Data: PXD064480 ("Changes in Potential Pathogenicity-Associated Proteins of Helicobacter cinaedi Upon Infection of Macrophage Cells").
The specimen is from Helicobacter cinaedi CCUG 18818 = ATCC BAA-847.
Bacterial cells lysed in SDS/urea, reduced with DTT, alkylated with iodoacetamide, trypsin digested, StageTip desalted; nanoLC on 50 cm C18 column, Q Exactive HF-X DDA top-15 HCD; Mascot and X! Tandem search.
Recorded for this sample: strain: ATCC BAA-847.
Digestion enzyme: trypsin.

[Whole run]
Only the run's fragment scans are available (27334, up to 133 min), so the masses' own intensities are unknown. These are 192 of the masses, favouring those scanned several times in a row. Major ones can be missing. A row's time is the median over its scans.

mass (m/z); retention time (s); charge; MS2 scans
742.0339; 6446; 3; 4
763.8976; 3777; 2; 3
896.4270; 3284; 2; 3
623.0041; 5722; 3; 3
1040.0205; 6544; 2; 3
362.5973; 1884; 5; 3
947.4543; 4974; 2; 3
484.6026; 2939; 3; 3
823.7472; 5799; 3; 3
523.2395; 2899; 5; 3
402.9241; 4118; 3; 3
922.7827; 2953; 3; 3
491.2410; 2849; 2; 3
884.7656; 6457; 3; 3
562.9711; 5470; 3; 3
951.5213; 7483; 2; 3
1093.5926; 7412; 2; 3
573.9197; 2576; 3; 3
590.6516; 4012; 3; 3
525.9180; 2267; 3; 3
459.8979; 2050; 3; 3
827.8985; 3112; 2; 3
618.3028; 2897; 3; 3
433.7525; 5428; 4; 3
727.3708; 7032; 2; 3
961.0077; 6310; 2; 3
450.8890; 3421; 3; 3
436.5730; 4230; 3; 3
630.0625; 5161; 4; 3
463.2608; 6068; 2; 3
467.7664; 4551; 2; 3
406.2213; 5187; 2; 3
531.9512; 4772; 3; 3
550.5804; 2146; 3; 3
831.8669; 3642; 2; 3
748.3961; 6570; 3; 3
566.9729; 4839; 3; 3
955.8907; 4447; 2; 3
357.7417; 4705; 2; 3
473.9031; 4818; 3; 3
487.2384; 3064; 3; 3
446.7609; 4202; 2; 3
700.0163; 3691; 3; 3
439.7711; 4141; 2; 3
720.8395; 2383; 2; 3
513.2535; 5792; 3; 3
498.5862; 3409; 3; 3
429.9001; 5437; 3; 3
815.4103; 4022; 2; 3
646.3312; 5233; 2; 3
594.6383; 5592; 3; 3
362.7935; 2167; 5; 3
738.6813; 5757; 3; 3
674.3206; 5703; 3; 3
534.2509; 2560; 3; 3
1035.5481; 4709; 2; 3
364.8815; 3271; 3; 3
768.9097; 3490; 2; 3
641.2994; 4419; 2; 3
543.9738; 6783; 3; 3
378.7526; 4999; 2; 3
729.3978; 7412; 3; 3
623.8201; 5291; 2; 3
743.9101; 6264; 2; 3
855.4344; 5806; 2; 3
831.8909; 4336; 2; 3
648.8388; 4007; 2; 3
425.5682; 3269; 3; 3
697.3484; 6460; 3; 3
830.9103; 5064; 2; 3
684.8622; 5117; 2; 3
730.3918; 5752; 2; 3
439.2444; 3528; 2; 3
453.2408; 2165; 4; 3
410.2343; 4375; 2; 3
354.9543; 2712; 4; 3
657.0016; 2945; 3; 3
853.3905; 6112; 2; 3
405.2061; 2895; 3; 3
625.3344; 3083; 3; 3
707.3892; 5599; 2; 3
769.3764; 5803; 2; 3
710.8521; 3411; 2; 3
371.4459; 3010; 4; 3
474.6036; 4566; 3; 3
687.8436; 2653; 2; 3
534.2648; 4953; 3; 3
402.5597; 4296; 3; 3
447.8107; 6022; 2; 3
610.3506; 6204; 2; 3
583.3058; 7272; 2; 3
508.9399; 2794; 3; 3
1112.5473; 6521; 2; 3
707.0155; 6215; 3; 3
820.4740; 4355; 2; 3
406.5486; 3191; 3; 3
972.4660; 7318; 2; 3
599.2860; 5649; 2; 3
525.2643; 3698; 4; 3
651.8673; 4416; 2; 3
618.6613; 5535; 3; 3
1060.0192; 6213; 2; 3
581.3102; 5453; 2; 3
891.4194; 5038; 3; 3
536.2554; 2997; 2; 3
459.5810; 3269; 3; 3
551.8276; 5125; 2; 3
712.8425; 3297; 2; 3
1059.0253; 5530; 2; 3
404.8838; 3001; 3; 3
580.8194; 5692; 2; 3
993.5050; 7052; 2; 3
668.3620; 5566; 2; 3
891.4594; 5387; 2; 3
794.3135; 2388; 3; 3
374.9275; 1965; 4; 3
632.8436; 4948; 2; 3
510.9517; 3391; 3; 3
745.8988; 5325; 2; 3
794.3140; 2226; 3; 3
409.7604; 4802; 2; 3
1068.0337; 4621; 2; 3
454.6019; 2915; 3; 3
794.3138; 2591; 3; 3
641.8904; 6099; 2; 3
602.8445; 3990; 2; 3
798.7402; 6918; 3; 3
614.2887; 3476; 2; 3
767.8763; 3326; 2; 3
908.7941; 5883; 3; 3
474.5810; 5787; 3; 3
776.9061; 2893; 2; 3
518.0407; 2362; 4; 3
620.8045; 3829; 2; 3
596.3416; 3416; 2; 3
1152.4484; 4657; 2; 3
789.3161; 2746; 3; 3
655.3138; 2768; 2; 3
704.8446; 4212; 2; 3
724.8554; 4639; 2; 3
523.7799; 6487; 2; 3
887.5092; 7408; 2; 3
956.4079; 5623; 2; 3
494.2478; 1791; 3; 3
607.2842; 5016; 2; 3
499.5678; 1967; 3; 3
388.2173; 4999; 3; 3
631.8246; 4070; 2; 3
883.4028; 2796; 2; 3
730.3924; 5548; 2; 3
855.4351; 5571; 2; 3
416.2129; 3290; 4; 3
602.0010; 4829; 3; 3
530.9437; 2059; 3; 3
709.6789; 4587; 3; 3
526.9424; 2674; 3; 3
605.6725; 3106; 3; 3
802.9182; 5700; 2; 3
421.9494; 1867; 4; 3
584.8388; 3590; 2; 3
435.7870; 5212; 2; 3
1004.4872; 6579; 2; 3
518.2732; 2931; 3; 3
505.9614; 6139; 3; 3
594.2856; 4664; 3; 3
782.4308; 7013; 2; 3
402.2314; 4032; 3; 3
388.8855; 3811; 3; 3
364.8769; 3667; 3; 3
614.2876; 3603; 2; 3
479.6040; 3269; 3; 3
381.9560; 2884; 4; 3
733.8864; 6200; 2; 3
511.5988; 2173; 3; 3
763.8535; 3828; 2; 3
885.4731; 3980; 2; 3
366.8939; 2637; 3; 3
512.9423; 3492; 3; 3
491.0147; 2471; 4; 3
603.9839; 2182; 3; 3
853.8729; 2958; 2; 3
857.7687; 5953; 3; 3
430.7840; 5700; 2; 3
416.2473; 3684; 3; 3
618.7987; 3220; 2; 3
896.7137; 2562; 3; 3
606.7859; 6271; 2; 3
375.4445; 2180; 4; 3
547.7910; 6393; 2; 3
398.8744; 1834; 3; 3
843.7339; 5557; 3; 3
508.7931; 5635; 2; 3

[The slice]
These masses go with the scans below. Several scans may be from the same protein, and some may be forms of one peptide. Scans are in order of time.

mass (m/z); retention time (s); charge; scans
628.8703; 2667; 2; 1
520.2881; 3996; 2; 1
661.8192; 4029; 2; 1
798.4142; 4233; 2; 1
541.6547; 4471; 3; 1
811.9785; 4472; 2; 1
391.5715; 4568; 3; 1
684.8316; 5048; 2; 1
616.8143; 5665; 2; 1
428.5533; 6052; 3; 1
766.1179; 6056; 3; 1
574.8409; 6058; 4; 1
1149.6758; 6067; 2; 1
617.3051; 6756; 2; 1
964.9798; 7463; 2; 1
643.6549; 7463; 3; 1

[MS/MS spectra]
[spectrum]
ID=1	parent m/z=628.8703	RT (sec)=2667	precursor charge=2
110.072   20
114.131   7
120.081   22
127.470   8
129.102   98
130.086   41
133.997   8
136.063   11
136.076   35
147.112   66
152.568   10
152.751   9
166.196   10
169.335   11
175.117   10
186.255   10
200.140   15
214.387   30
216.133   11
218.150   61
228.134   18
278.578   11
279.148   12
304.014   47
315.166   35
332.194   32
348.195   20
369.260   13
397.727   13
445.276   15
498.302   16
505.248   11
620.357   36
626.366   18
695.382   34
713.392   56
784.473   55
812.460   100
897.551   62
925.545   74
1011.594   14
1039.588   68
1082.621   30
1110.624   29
Proposed sequence: RIVEQSVLNAK
How sure: 0.99
Also possible: -
Ions assigned: b7 = 812.460; y1-18 = 129.102; b8 = 925.545; b9 = 1039.588; y1 = 147.112; a8 = 897.551; y2 = 218.150; b6 = 713.392; y1-17 = 130.086; p-17^2 = 620.357; y3-17 = 315.166; b6-18 = 695.382; y3 = 332.194; y10-18 = 1082.621; b10 = 1110.624; b6-18^2 = 348.195; b5 = 626.366; internal LN = 228.134; b4 = 498.302; y4 = 445.276; y2-18 = 200.140; a9 = 1011.594; b3 = 369.260; b7-18^2 = 397.727

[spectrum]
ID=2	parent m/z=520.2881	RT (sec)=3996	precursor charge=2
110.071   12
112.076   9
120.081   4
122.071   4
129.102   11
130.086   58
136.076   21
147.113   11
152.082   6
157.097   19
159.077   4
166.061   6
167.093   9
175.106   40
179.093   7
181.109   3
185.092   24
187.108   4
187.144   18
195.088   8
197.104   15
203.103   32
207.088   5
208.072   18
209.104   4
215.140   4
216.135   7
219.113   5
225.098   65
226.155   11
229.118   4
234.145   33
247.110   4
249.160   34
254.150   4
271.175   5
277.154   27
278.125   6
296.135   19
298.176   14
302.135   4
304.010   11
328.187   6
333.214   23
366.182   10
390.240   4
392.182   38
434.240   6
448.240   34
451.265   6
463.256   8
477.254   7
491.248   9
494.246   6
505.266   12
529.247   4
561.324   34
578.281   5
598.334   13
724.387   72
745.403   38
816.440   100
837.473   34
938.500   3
Proposed sequence: TTIYIDVSK
How sure: 0.99
Also possible: -
Ions assigned: y6 = 724.387; y1-17 = 130.086; a2 = 175.106; internal YID = 392.182; y7 = 837.473; y5 = 561.324; y4 = 448.240; internal IY-28 = 249.160; y2 = 234.145; b2 = 203.103; internal IY = 277.154; b2-18 = 185.092; y3 = 333.214; Y immonium = 136.076; internal TI-28 = 187.144; b3-18 = 298.176; internal IYID = 505.266; y1 = 147.113; y1-18 = 129.102; internal YIDV = 491.248; y2-18 = 216.135; internal IDV = 328.187; internal DVS = 302.135; internal TI = 215.140; internal IYI = 390.240; internal VS = 187.108; internal ID = 229.118
Probably co-isolated: SHAFFYIR/2 at m/z 520.77, with b2 = 225.098; b3 = 296.135; y3 = 451.265; y4 = 598.334; y5 = 745.403; y6 = 816.440

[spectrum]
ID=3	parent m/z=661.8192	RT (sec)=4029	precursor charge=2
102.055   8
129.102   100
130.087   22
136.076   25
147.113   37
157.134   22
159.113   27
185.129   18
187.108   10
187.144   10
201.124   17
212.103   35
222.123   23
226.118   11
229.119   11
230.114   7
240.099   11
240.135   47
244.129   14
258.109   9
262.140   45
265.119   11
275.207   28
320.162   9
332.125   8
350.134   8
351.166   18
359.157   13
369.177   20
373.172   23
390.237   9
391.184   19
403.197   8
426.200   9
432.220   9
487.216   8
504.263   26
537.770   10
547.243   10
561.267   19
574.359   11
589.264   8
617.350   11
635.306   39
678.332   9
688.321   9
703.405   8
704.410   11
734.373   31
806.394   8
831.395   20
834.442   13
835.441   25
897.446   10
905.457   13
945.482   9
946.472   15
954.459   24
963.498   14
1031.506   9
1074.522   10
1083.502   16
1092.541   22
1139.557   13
Proposed sequence: (-17.03)-QKEGYVMLEDK
How sure: 0.99
Also possible: -
Ions assigned: y1-18 = 129.102; b2 = 240.135; y2 = 262.140; y5 = 635.306; y1 = 147.113; y6 = 734.373; y4 = 504.263; Y immonium = 136.076; y8 = 954.459; y3-18 = 373.172; b2-18 = 222.123; y1-17 = 130.087; b3 = 369.177; y3 = 391.184; a5 = 561.267; b3-18 = 351.166; y9 = 1083.502; y2-18 = 244.129; y7 = 897.446; internal GYV = 320.162; b4 = 426.200; b6 = 688.321; internal EGY = 350.134; E immonium = 102.055; b5 = 589.264; internal EGY-18 = 332.125

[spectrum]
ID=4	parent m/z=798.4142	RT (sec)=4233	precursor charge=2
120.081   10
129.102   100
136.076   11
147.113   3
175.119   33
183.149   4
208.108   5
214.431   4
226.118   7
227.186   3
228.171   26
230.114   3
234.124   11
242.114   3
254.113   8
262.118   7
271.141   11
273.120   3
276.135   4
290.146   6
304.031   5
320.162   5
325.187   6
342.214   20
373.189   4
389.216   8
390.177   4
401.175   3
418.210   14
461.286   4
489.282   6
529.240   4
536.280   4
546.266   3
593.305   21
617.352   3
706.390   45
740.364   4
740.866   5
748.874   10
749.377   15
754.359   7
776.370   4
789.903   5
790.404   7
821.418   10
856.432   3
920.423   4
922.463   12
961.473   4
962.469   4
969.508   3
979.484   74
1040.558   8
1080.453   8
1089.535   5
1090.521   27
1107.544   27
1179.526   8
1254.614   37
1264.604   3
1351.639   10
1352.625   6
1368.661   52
Proposed sequence: VKNFQGTDIGFVDR
How sure: 0.99
Also possible: -
Ions assigned: y9 = 979.484; y12 = 1368.661; y6 = 706.390; y11 = 1254.614; y1 = 175.119; y10 = 1107.544; y10-17 = 1090.521; b2 = 228.171; y5 = 593.305; b3 = 342.214; y13^2+i = 749.377; y8 = 922.463; internal NF-28 = 234.124; y13^2 = 748.874; F immonium = 120.081; y7 = 821.418; y12-17 = 1351.639; y3 = 389.216; p-17^2+i = 790.404; internal NF = 262.118; b4 = 489.282; y2 = 290.146; b3-17 = 325.187; y10-18 = 1089.535; y13-17^2+i = 740.866; p-17^2 = 789.903; internal NFQ = 390.177; a4 = 461.286; y13-17^2 = 740.364; y4 = 536.280; y9-18+i = 962.469; y9-18 = 961.473; internal FQ = 276.135; y2-17 = 273.120

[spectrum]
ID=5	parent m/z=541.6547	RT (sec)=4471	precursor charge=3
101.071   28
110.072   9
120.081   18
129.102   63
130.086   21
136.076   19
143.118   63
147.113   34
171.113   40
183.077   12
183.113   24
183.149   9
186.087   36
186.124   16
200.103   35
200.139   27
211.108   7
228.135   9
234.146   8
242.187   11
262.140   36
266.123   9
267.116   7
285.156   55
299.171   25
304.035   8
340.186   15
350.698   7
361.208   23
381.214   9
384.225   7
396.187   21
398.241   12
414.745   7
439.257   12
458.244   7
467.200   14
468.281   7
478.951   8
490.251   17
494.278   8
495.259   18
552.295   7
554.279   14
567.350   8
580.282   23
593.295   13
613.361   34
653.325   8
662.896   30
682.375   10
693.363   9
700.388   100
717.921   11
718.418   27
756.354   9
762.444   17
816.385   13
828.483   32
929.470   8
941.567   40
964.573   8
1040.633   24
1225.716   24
Proposed sequence: VAQVGQVLKPIEVDK
How sure: 0.99
Also possible: -
Ions assigned: y6 = 700.388; y1-18 = 129.102; a2 = 143.118; internal QVG = 285.156; b2 = 171.113; y8 = 941.567; internal GQ = 186.087; y2 = 262.140; internal AQ = 200.103; y11^2 = 613.361; y1 = 147.113; y7 = 828.483; y12^2 = 662.896; Q immonium = 101.071; internal QV-28 = 200.139; y13-17^2 = 718.418; b3 = 299.171; y9 = 1040.633; y11 = 1225.716; y3 = 361.208; y1-17 = 130.086; y4 = 490.251; y14^2 = 762.444; internal PIE = 340.186; internal PIEVD = 554.279; internal PIEV = 439.257; b4 = 398.241; internal LK = 242.187; y13-18^2 = 717.921; b4-17 = 381.214; internal QV = 228.135; b11^2 = 567.350; internal VGQV = 384.225; internal KPIE = 468.281; y7^2 = 414.745; y6^2 = 350.698

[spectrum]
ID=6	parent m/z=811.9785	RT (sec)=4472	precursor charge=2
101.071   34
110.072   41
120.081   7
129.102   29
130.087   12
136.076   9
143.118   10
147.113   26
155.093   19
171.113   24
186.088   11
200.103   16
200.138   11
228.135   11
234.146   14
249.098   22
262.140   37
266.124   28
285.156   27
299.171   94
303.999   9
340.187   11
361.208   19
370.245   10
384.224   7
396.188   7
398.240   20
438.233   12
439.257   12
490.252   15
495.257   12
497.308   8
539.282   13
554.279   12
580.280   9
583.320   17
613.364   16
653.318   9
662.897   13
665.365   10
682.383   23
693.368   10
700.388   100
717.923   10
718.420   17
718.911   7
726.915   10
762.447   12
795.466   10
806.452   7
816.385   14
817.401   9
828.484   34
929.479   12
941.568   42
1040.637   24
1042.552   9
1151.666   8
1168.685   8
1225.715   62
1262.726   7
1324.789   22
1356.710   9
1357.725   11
Same neutral mass as scan 5, in a different charge state and at about the same time. Shared peaks include scan 5's y6, y7, y8, y9, y11, y11^2, y12^2 and y14^2.
Proposed sequence: VAQVGQVLKPIEVDK
How sure: 0.99
Also possible: -
Ions assigned: y6 = 700.388; b3 = 299.171; y11 = 1225.715; y8 = 941.568; y2 = 262.140; y7 = 828.484; Q immonium = 101.071; y1-18 = 129.102; internal QVG = 285.156; y1 = 147.113; b2 = 171.113; y9 = 1040.637; b7 = 682.383; y12 = 1324.789; b4 = 398.240; y3 = 361.208; y13-17^2 = 718.420; b6 = 583.320; y11^2 = 613.364; internal AQ = 200.103; y4 = 490.252; y12^2 = 662.897; y1-17 = 130.087; internal PIEV = 439.257; internal PIEVD = 554.279; y14^2 = 762.447; b5-17 = 438.233; internal QV = 228.135; internal GQ = 186.088; internal PIE = 340.187; internal QV-28 = 200.138; y13-18^2 = 717.923; a2 = 143.118; a4 = 370.245; b8 = 795.466; b7-17 = 665.365; y10 = 1168.685; y10-17 = 1151.666; internal VGQV = 384.224
Probably co-isolated: HQSNILLYNTGFSK/2 at m/z 811.42, with y2 = 234.146; b2 = 266.124; y5 = 539.282; b5 = 580.280; b6 = 693.368; b7 = 806.452; y7 = 816.385; y8 = 929.479; y9 = 1042.552; y12 = 1356.710

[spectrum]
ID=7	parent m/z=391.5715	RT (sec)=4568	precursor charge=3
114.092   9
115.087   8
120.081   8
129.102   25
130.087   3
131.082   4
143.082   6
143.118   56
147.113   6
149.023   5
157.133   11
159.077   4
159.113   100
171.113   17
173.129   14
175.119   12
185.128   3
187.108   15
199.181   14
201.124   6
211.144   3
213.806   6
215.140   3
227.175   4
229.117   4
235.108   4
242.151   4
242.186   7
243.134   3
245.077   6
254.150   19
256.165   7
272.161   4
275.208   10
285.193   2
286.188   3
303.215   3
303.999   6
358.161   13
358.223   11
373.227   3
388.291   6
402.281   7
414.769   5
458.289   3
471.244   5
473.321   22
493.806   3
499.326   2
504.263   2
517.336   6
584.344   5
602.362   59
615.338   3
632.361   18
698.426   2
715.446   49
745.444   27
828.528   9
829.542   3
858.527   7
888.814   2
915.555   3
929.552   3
Proposed sequence: SVASIIEAVKR
How sure: 0.99
Also possible: -
Ions assigned: a2 = 159.113; y5 = 602.362; internal VA-28 = 143.118; y6 = 715.446; y4 = 473.321; internal ASI-18 = 254.150; internal VA = 171.113; b2 = 187.108; internal SI-28 = 173.129; internal II-28 = 199.181; y1 = 175.119; y6^2 = 358.223; y7 = 828.528; y3 = 402.281; internal SI = 201.124; y7^2 = 414.769; y5-18 = 584.344; internal II = 227.175; internal AS = 159.077; internal ASI = 272.161; internal AS-28 = 131.082; y9^2 = 493.806; y2 = 303.215; internal IE-28 = 215.140; y8^2 = 458.289; y2-17 = 286.188; y8 = 915.555; internal IE = 243.134; y6-17 = 698.426

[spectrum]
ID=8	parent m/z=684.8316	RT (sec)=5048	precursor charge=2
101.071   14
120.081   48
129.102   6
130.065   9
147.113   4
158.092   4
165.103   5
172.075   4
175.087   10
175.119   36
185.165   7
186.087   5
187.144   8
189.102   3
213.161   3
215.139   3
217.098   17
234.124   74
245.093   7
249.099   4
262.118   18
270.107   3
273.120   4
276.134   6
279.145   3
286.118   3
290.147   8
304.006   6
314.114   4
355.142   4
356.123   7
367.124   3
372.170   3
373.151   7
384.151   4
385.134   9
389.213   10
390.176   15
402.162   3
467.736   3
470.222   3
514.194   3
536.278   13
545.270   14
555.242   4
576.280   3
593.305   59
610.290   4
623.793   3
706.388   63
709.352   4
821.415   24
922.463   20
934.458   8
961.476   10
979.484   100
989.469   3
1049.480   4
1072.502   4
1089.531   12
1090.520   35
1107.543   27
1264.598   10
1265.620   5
Compared with scan 4, the neutral mass is about 227.17 Da lighter. Shared peaks include that scan's y3, y4, y5, y6, y7, y8, y9 and y10. Shifted by that mass: scan 4's b4 to 262.118 (b2 here).
Proposed sequence: NFQGTDIGFVDR
How sure: 0.99
Also possible: -
Ions assigned: y9 = 979.484; a2 = 234.124; y6 = 706.388; y5 = 593.305; F immonium = 120.081; y1 = 175.119; y10-17 = 1090.520; y10 = 1107.543; y7 = 821.415; y8 = 922.463; b2 = 262.118; b3 = 390.176; Q immonium = 101.071; y10-18^2 = 545.270; y4 = 536.278; y10-18 = 1089.531; y9-18 = 961.476; y3 = 389.213; y2 = 290.147; b3-17 = 373.151; b2-17 = 245.093; internal FQ = 276.134; internal QG = 186.087; y1-17 = 158.092; y2-17 = 273.120; internal QGTD = 402.162; y5-17 = 576.280; b3-18 = 372.170

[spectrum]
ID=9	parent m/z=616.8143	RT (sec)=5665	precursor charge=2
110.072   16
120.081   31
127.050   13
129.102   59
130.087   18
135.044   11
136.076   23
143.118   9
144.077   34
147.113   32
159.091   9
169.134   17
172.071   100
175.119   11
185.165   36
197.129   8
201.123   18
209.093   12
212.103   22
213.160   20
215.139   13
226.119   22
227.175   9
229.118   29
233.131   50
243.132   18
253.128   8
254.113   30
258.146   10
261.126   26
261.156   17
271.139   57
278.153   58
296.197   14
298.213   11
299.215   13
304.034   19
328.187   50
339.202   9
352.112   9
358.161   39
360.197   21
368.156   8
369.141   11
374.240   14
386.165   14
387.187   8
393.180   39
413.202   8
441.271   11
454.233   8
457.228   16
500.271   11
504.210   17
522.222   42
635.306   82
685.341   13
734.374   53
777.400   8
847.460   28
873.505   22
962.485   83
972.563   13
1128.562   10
Proposed sequence: NGVDLVIEDMK
How sure: 0.99
Also possible: -
Ions assigned: b2 = 172.071; y8 = 962.485; y5 = 635.306; y1-18 = 129.102; y2 = 278.153; b3 = 271.139; y6 = 734.374; internal VDL = 328.187; y4 = 522.222; internal IED = 358.161; y3 = 393.180; internal LV-28 = 185.165; a2 = 144.077; y1 = 147.113; b3-17 = 254.113; internal DL = 229.118; y7 = 847.460; y2-17 = 261.126; internal LV = 213.160; internal DL-28 = 201.123; y1-17 = 130.087; internal IE = 243.132; y4-18 = 504.210; internal VIED = 457.228; b4 = 386.165; internal IE-28 = 215.139; b4-17 = 369.141; internal DLVI = 441.271; b3-18 = 253.128; b4-18 = 368.156

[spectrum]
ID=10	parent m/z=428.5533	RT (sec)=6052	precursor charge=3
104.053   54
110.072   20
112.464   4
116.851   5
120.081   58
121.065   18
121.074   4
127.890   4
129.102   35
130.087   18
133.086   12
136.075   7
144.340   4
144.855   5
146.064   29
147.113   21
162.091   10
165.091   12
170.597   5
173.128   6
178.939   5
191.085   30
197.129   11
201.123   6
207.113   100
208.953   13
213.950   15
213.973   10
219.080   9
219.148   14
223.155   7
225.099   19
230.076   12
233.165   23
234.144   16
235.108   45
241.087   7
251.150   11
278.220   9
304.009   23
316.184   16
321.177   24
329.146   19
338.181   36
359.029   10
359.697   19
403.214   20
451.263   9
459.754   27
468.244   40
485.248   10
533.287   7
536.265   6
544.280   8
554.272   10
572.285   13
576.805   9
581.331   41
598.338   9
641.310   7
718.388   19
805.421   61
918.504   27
Proposed sequence: MSFLSHLFSSK
How sure: 0.99
Also possible: -
Ions assigned: internal SF-28 = 207.113; y7 = 805.421; F immonium = 120.081; M immonium = 104.053; internal SF = 235.108; y5 = 581.331; y4 = 468.244; internal LSH = 338.181; y1-18 = 129.102; a2 = 191.085; y8 = 918.504; y8^2 = 459.754; y3 = 321.177; y1 = 147.113; H immonium = 110.072; y7^2 = 403.214; y6^2 = 359.697; y6 = 718.388; internal SH = 225.099; y1-17 = 130.087; y2 = 234.144; internal HL = 251.150; internal FLSH = 485.248; internal LSHL = 451.263; y10^2 = 576.805; b2 = 219.080; y9^2 = 533.287; internal HL-28 = 223.155; internal LS = 201.123; internal LS-28 = 173.128

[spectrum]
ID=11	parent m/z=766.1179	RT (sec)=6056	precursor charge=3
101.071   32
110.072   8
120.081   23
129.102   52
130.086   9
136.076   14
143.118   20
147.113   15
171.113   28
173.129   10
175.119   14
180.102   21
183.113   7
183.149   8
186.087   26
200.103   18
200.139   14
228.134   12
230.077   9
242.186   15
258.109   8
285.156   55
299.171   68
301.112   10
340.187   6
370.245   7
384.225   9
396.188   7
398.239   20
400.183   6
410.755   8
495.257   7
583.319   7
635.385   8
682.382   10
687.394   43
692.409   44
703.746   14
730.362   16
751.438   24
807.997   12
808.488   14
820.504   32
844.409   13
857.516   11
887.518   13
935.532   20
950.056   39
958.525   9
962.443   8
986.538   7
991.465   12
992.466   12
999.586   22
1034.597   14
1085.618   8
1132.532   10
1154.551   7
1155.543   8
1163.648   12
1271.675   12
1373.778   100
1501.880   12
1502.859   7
Compared with scan 6, this peptide measures about 673.39 Da heavier. Shared peaks include scan 6's b2, b3, b4, b6 and b7. Shifted by that mass: scan 6's y1 to 820.504 (y7 here), y2 to 935.532 (y8 here), y3 to 1034.597 (y9 here), y4 to 1163.648 (y10 here), y6 to 1373.778 (y12 here).
Proposed sequence: VAQVGQVLKPIEVDKGFVTLR
How sure: 0.99
Also possible: -
Ions assigned: y12 = 1373.778; b3 = 299.171; internal QVG = 285.156; y6 = 692.409; y12^2 = 687.394; y17^2 = 950.056; y7 = 820.504; Q immonium = 101.071; b2 = 171.113; internal GQ = 186.087; y13^2 = 751.438; F immonium = 120.081; y18^2 = 999.586; y8 = 935.532; a2 = 143.118; b4 = 398.239; internal AQ = 200.103; internal LK = 242.186; y9 = 1034.597; internal QV-28 = 200.139; y1 = 175.119; y10 = 1163.648; y13 = 1501.880; internal QV = 228.134; y15^2 = 857.516; b7 = 682.382; internal VGQV = 384.225; y7^2 = 410.755; y5 = 635.385; b6 = 583.319; a4 = 370.245; internal PIE = 340.187

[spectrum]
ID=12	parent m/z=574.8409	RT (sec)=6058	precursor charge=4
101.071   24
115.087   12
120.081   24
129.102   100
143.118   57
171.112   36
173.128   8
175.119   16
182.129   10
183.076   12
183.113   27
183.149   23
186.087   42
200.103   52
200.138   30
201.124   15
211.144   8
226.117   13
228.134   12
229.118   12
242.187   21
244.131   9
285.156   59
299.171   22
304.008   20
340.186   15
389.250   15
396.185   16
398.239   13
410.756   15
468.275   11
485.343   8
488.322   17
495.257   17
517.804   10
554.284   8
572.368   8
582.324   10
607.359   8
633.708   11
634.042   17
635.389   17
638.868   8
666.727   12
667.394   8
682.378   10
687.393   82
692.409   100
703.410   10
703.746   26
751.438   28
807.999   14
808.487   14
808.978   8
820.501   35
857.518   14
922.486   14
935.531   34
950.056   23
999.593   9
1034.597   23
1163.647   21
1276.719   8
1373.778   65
The same neutral mass as scan 11, in a different charge state and at about the same time. Shared peaks include that scan's y9, y10, y12, y12^2, y13^2, y15^2, y17^2 and y18^2.
Proposed sequence: VAQVGQVLKPIEVDKGFVTLR
How sure: 0.99
Also possible: -
Ions assigned: y6 = 692.409; y12^2 = 687.393; y12 = 1373.778; internal QVG = 285.156; a2 = 143.118; internal AQ = 200.103; internal GQ = 186.087; b2 = 171.112; y7 = 820.501; y8 = 935.531; internal QV-28 = 200.138; y13^2 = 751.438; internal VT-18 = 183.113; F immonium = 120.081; Q immonium = 101.071; y17^2 = 950.056; internal PI-28 = 183.149; y9 = 1034.597; b3 = 299.171; internal LK = 242.187; y10 = 1163.647; y4 = 488.322; y5 = 635.389; y17^3+i = 634.042; y1 = 175.119; y7^2 = 410.756; internal VT = 201.124; y3 = 389.250; internal PIE = 340.186; y15^2 = 857.518; b4 = 398.239; internal QV = 228.134; internal EV = 229.118; y18^3 = 666.727; y17^3 = 633.708; y8^2 = 468.275; y10^2 = 582.324; internal PIEVDK = 682.378; y9^2 = 517.804; y18^2 = 999.593; internal DK = 244.131; internal PIEVD = 554.284; internal VT-28 = 173.128; internal PI = 211.144; y11^2 = 638.868; y11 = 1276.719

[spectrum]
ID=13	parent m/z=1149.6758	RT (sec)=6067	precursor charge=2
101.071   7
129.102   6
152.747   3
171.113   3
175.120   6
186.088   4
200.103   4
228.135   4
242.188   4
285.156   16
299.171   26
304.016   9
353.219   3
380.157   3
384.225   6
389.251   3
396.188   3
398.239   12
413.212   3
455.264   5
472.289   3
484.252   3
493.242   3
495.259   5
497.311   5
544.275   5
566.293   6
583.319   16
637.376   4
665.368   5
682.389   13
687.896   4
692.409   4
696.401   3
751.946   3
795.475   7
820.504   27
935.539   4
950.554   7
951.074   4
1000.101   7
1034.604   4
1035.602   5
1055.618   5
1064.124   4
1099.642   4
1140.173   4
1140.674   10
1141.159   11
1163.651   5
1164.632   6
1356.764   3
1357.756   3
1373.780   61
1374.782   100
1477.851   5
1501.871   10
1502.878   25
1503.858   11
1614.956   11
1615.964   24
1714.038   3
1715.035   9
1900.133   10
Proposed sequence: VAQVGQVLKPIEVDKGFVTLR picked at isotope +2
How sure: 0.99
Also possible: -
Ions assigned: y12+i = 1374.782; y12 = 1373.780; y7 = 820.504; b3 = 299.171; y13+i = 1502.878; y14+i = 1615.964; b6 = 583.319; internal QVG = 285.156; b7 = 682.389; b4 = 398.239; y14 = 1614.956; y13 = 1501.871; p-17^2+i = 1140.674; y15+i = 1715.035; b8 = 795.475; Q immonium = 101.071; internal VGQV = 384.225; b6-17 = 566.293; y1 = 175.120; b7-17 = 665.368; b5 = 455.264; y9+i = 1035.602; y10 = 1163.651; p-17^2 = 1140.173; y8 = 935.539; y9 = 1034.604; y6 = 692.409; y12-17+i = 1357.756; y15 = 1714.038; b2 = 171.113; y3 = 389.251; internal QVGQ = 413.212; y12-17 = 1356.764

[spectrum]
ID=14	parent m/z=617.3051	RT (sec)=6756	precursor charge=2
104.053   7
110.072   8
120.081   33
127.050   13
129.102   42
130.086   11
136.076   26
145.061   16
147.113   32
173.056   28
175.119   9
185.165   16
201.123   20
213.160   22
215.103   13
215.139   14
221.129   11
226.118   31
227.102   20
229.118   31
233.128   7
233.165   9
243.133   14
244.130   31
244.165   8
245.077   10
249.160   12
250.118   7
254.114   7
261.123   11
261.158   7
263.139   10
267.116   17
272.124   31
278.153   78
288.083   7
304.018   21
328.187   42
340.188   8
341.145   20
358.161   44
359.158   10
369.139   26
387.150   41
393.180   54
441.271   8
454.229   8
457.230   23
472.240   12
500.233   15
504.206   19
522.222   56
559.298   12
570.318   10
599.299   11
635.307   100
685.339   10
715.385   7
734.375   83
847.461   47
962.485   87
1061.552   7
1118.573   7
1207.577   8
Relative to scan 9, the neutral mass is about 0.98 Da heavier. The peaks in common include scan 9's y1, y2, y3, y4, y5, y6, y7 and y8. Shifted by that mass: that scan's b2 to 173.056, b3 to 272.124, b4 to 387.150.
Proposed sequence: N(+0.98)GVDLVIEDMK
How sure: 0.99
Also possible: -
Ions assigned: y5 = 635.307; y8 = 962.485; y6 = 734.375; y2 = 278.153; y4 = 522.222; y3 = 393.180; y7 = 847.461; internal IED = 358.161; internal VDL = 328.187; y1-18 = 129.102; b4 = 387.150; y1 = 147.113; internal DL = 229.118; a3 = 244.130; b3 = 272.124; b2 = 173.056; b4-18 = 369.139; internal VIED = 457.230; internal LV = 213.160; internal DL-28 = 201.123; internal LV-28 = 185.165; a2 = 145.061; b5 = 500.233; internal IE = 243.133; internal IE-28 = 215.139; internal VD = 215.103; a5 = 472.240; y1-17 = 130.086; y2-17 = 261.123; b6 = 599.299; a4 = 359.158; internal ED = 245.077; internal DLVI = 441.271; M immonium = 104.053; b3-18 = 254.114; y9 = 1061.552; y10 = 1118.573

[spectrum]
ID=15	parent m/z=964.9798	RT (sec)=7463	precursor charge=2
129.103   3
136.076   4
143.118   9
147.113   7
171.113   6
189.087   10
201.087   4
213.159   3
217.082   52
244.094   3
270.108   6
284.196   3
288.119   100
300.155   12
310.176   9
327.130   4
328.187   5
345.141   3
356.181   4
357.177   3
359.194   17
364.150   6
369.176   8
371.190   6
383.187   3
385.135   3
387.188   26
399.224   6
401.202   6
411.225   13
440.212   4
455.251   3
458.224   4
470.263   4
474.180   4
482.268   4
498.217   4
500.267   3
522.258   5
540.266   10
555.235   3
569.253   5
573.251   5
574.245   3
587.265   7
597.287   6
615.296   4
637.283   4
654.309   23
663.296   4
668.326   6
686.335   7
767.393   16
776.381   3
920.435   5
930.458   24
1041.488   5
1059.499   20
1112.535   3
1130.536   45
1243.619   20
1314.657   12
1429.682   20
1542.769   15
Proposed sequence: SEAVLDALAEYLNETYK
How sure: 0.99
Also possible: -
Ions assigned: b3 = 288.119; b2 = 217.082; y9 = 1130.536; b4 = 387.188; y7 = 930.458; y5 = 654.309; y8 = 1059.499; y12 = 1429.682; y10 = 1243.619; a4 = 359.194; y6 = 767.393; y13 = 1542.769; y3 = 411.225; internal EAV = 300.155; y11 = 1314.657; y4 = 540.266; a2 = 189.087; internal AV-28 = 143.118; y2 = 310.176; b4-18 = 369.176; b7 = 686.335; y1 = 147.113; b3-18 = 270.108; b6-18 = 597.287; internal AVLD = 399.224; b7-18 = 668.326; internal AV = 171.113; internal DALA = 371.190; internal AEY = 364.150; y4-18 = 522.258; internal VLD = 328.187; y8-18 = 1041.488; internal NET-18 = 327.130; y5-17 = 637.283; internal EA = 201.087; internal LNET = 458.224; b6 = 615.296; Y immonium = 136.076; internal NE = 244.094; y1-18 = 129.103; internal AVL = 284.196; internal LNE = 357.177; y9-18 = 1112.535; b5 = 500.267; internal NET = 345.141; internal VL = 213.159

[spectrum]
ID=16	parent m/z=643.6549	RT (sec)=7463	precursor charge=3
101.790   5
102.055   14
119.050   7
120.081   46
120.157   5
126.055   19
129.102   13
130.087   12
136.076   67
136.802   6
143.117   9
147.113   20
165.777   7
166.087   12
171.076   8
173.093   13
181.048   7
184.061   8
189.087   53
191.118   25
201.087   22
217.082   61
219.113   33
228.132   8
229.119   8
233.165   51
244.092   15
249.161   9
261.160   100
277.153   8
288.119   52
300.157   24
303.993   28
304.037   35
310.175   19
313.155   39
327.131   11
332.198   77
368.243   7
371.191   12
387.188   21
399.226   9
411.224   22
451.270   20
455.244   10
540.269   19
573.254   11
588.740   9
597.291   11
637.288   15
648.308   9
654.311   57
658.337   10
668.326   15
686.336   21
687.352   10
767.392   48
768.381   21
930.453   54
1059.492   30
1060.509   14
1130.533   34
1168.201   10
Same neutral mass as scan 15, at another charge and at about the same time. Recurring here: scan 15's y2, y3, y4, y5, y6, y7, y8 and y9.
Proposed sequence: SEAVLDALAEYLNETYK
How sure: 0.99
Also possible: -
Ions assigned: Y immonium = 136.076; b2 = 217.082; y5 = 654.311; y7 = 930.453; a2 = 189.087; b3 = 288.119; y6 = 767.392; y9 = 1130.533; y8 = 1059.492; internal EAV = 300.157; y3 = 411.224; internal EA = 201.087; b4 = 387.188; b7 = 686.336; y1 = 147.113; y2 = 310.175; y4 = 540.269; y5-17 = 637.288; internal NE = 244.092; b7-18 = 668.326; E immonium = 102.055; y1-18 = 129.102; internal EA-28 = 173.093; y1-17 = 130.087; internal DALA = 371.191; b6-18 = 597.291; a7 = 658.337; internal YL-28 = 249.161; internal AVLD = 399.226; internal YL = 277.153; internal LD = 229.119; internal LN = 228.132

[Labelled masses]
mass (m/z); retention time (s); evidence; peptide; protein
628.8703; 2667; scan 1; RIVEQSVLNAK; Peptidyl-prolyl cis-trans isomerase D (A0AAI8MKC3)
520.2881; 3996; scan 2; TTIYIDVSK; Peptidyl-prolyl cis-trans isomerase D (A0AAI8MKC3)
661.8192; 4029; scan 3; (-17.03)-QKEGYVMLEDK; Peptidyl-prolyl cis-trans isomerase D (A0AAI8MKC3)
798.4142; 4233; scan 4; VKNFQGTDIGFVDR; Peptidyl-prolyl cis-trans isomerase D (A0AAI8MKC3)
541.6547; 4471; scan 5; VAQVGQVLKPIEVDK; Peptidyl-prolyl cis-trans isomerase D (A0AAI8MKC3)
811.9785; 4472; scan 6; VAQVGQVLKPIEVDK; Peptidyl-prolyl cis-trans isomerase D (A0AAI8MKC3)
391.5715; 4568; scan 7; SVASIIEAVKR; rpsJ
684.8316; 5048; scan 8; NFQGTDIGFVDR; Peptidyl-prolyl cis-trans isomerase D (A0AAI8MKC3)
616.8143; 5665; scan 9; NGVDLVIEDMK; Peptidyl-prolyl cis-trans isomerase D (A0AAI8MKC3)
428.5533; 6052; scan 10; MSFLSHLFSSK; Peptidyl-prolyl cis-trans isomerase D (A0AAI8MKC3)
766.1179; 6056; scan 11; VAQVGQVLKPIEVDKGFVTLR; Peptidyl-prolyl cis-trans isomerase D (A0AAI8MKC3)
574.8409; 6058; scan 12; VAQVGQVLKPIEVDKGFVTLR; Peptidyl-prolyl cis-trans isomerase D (A0AAI8MKC3)
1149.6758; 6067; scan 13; VAQVGQVLKPIEVDKGFVTLR picked at isotope +2; Peptidyl-prolyl cis-trans isomerase D (A0AAI8MKC3)
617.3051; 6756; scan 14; N(+0.98)GVDLVIEDMK; Peptidyl-prolyl cis-trans isomerase D (A0AAI8MKC3)
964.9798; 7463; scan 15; SEAVLDALAEYLNETYK; Peptidyl-prolyl cis-trans isomerase D (A0AAI8MKC3)
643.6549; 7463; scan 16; SEAVLDALAEYLNETYK; Peptidyl-prolyl cis-trans isomerase D (A0AAI8MKC3)

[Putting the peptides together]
- Scans 1, 2, 3, 4, 5, 6, 8, 9, 10, 11, 12, 13, 14, 15 and 16: 10 peptides of Peptidyl-prolyl cis-trans isomerase D (HCBAA847_1903, A0AAI8MKC3). These scans cover residues 324-355, 395-408, 423-444, 449-459 and 471-496 of its 496 residues.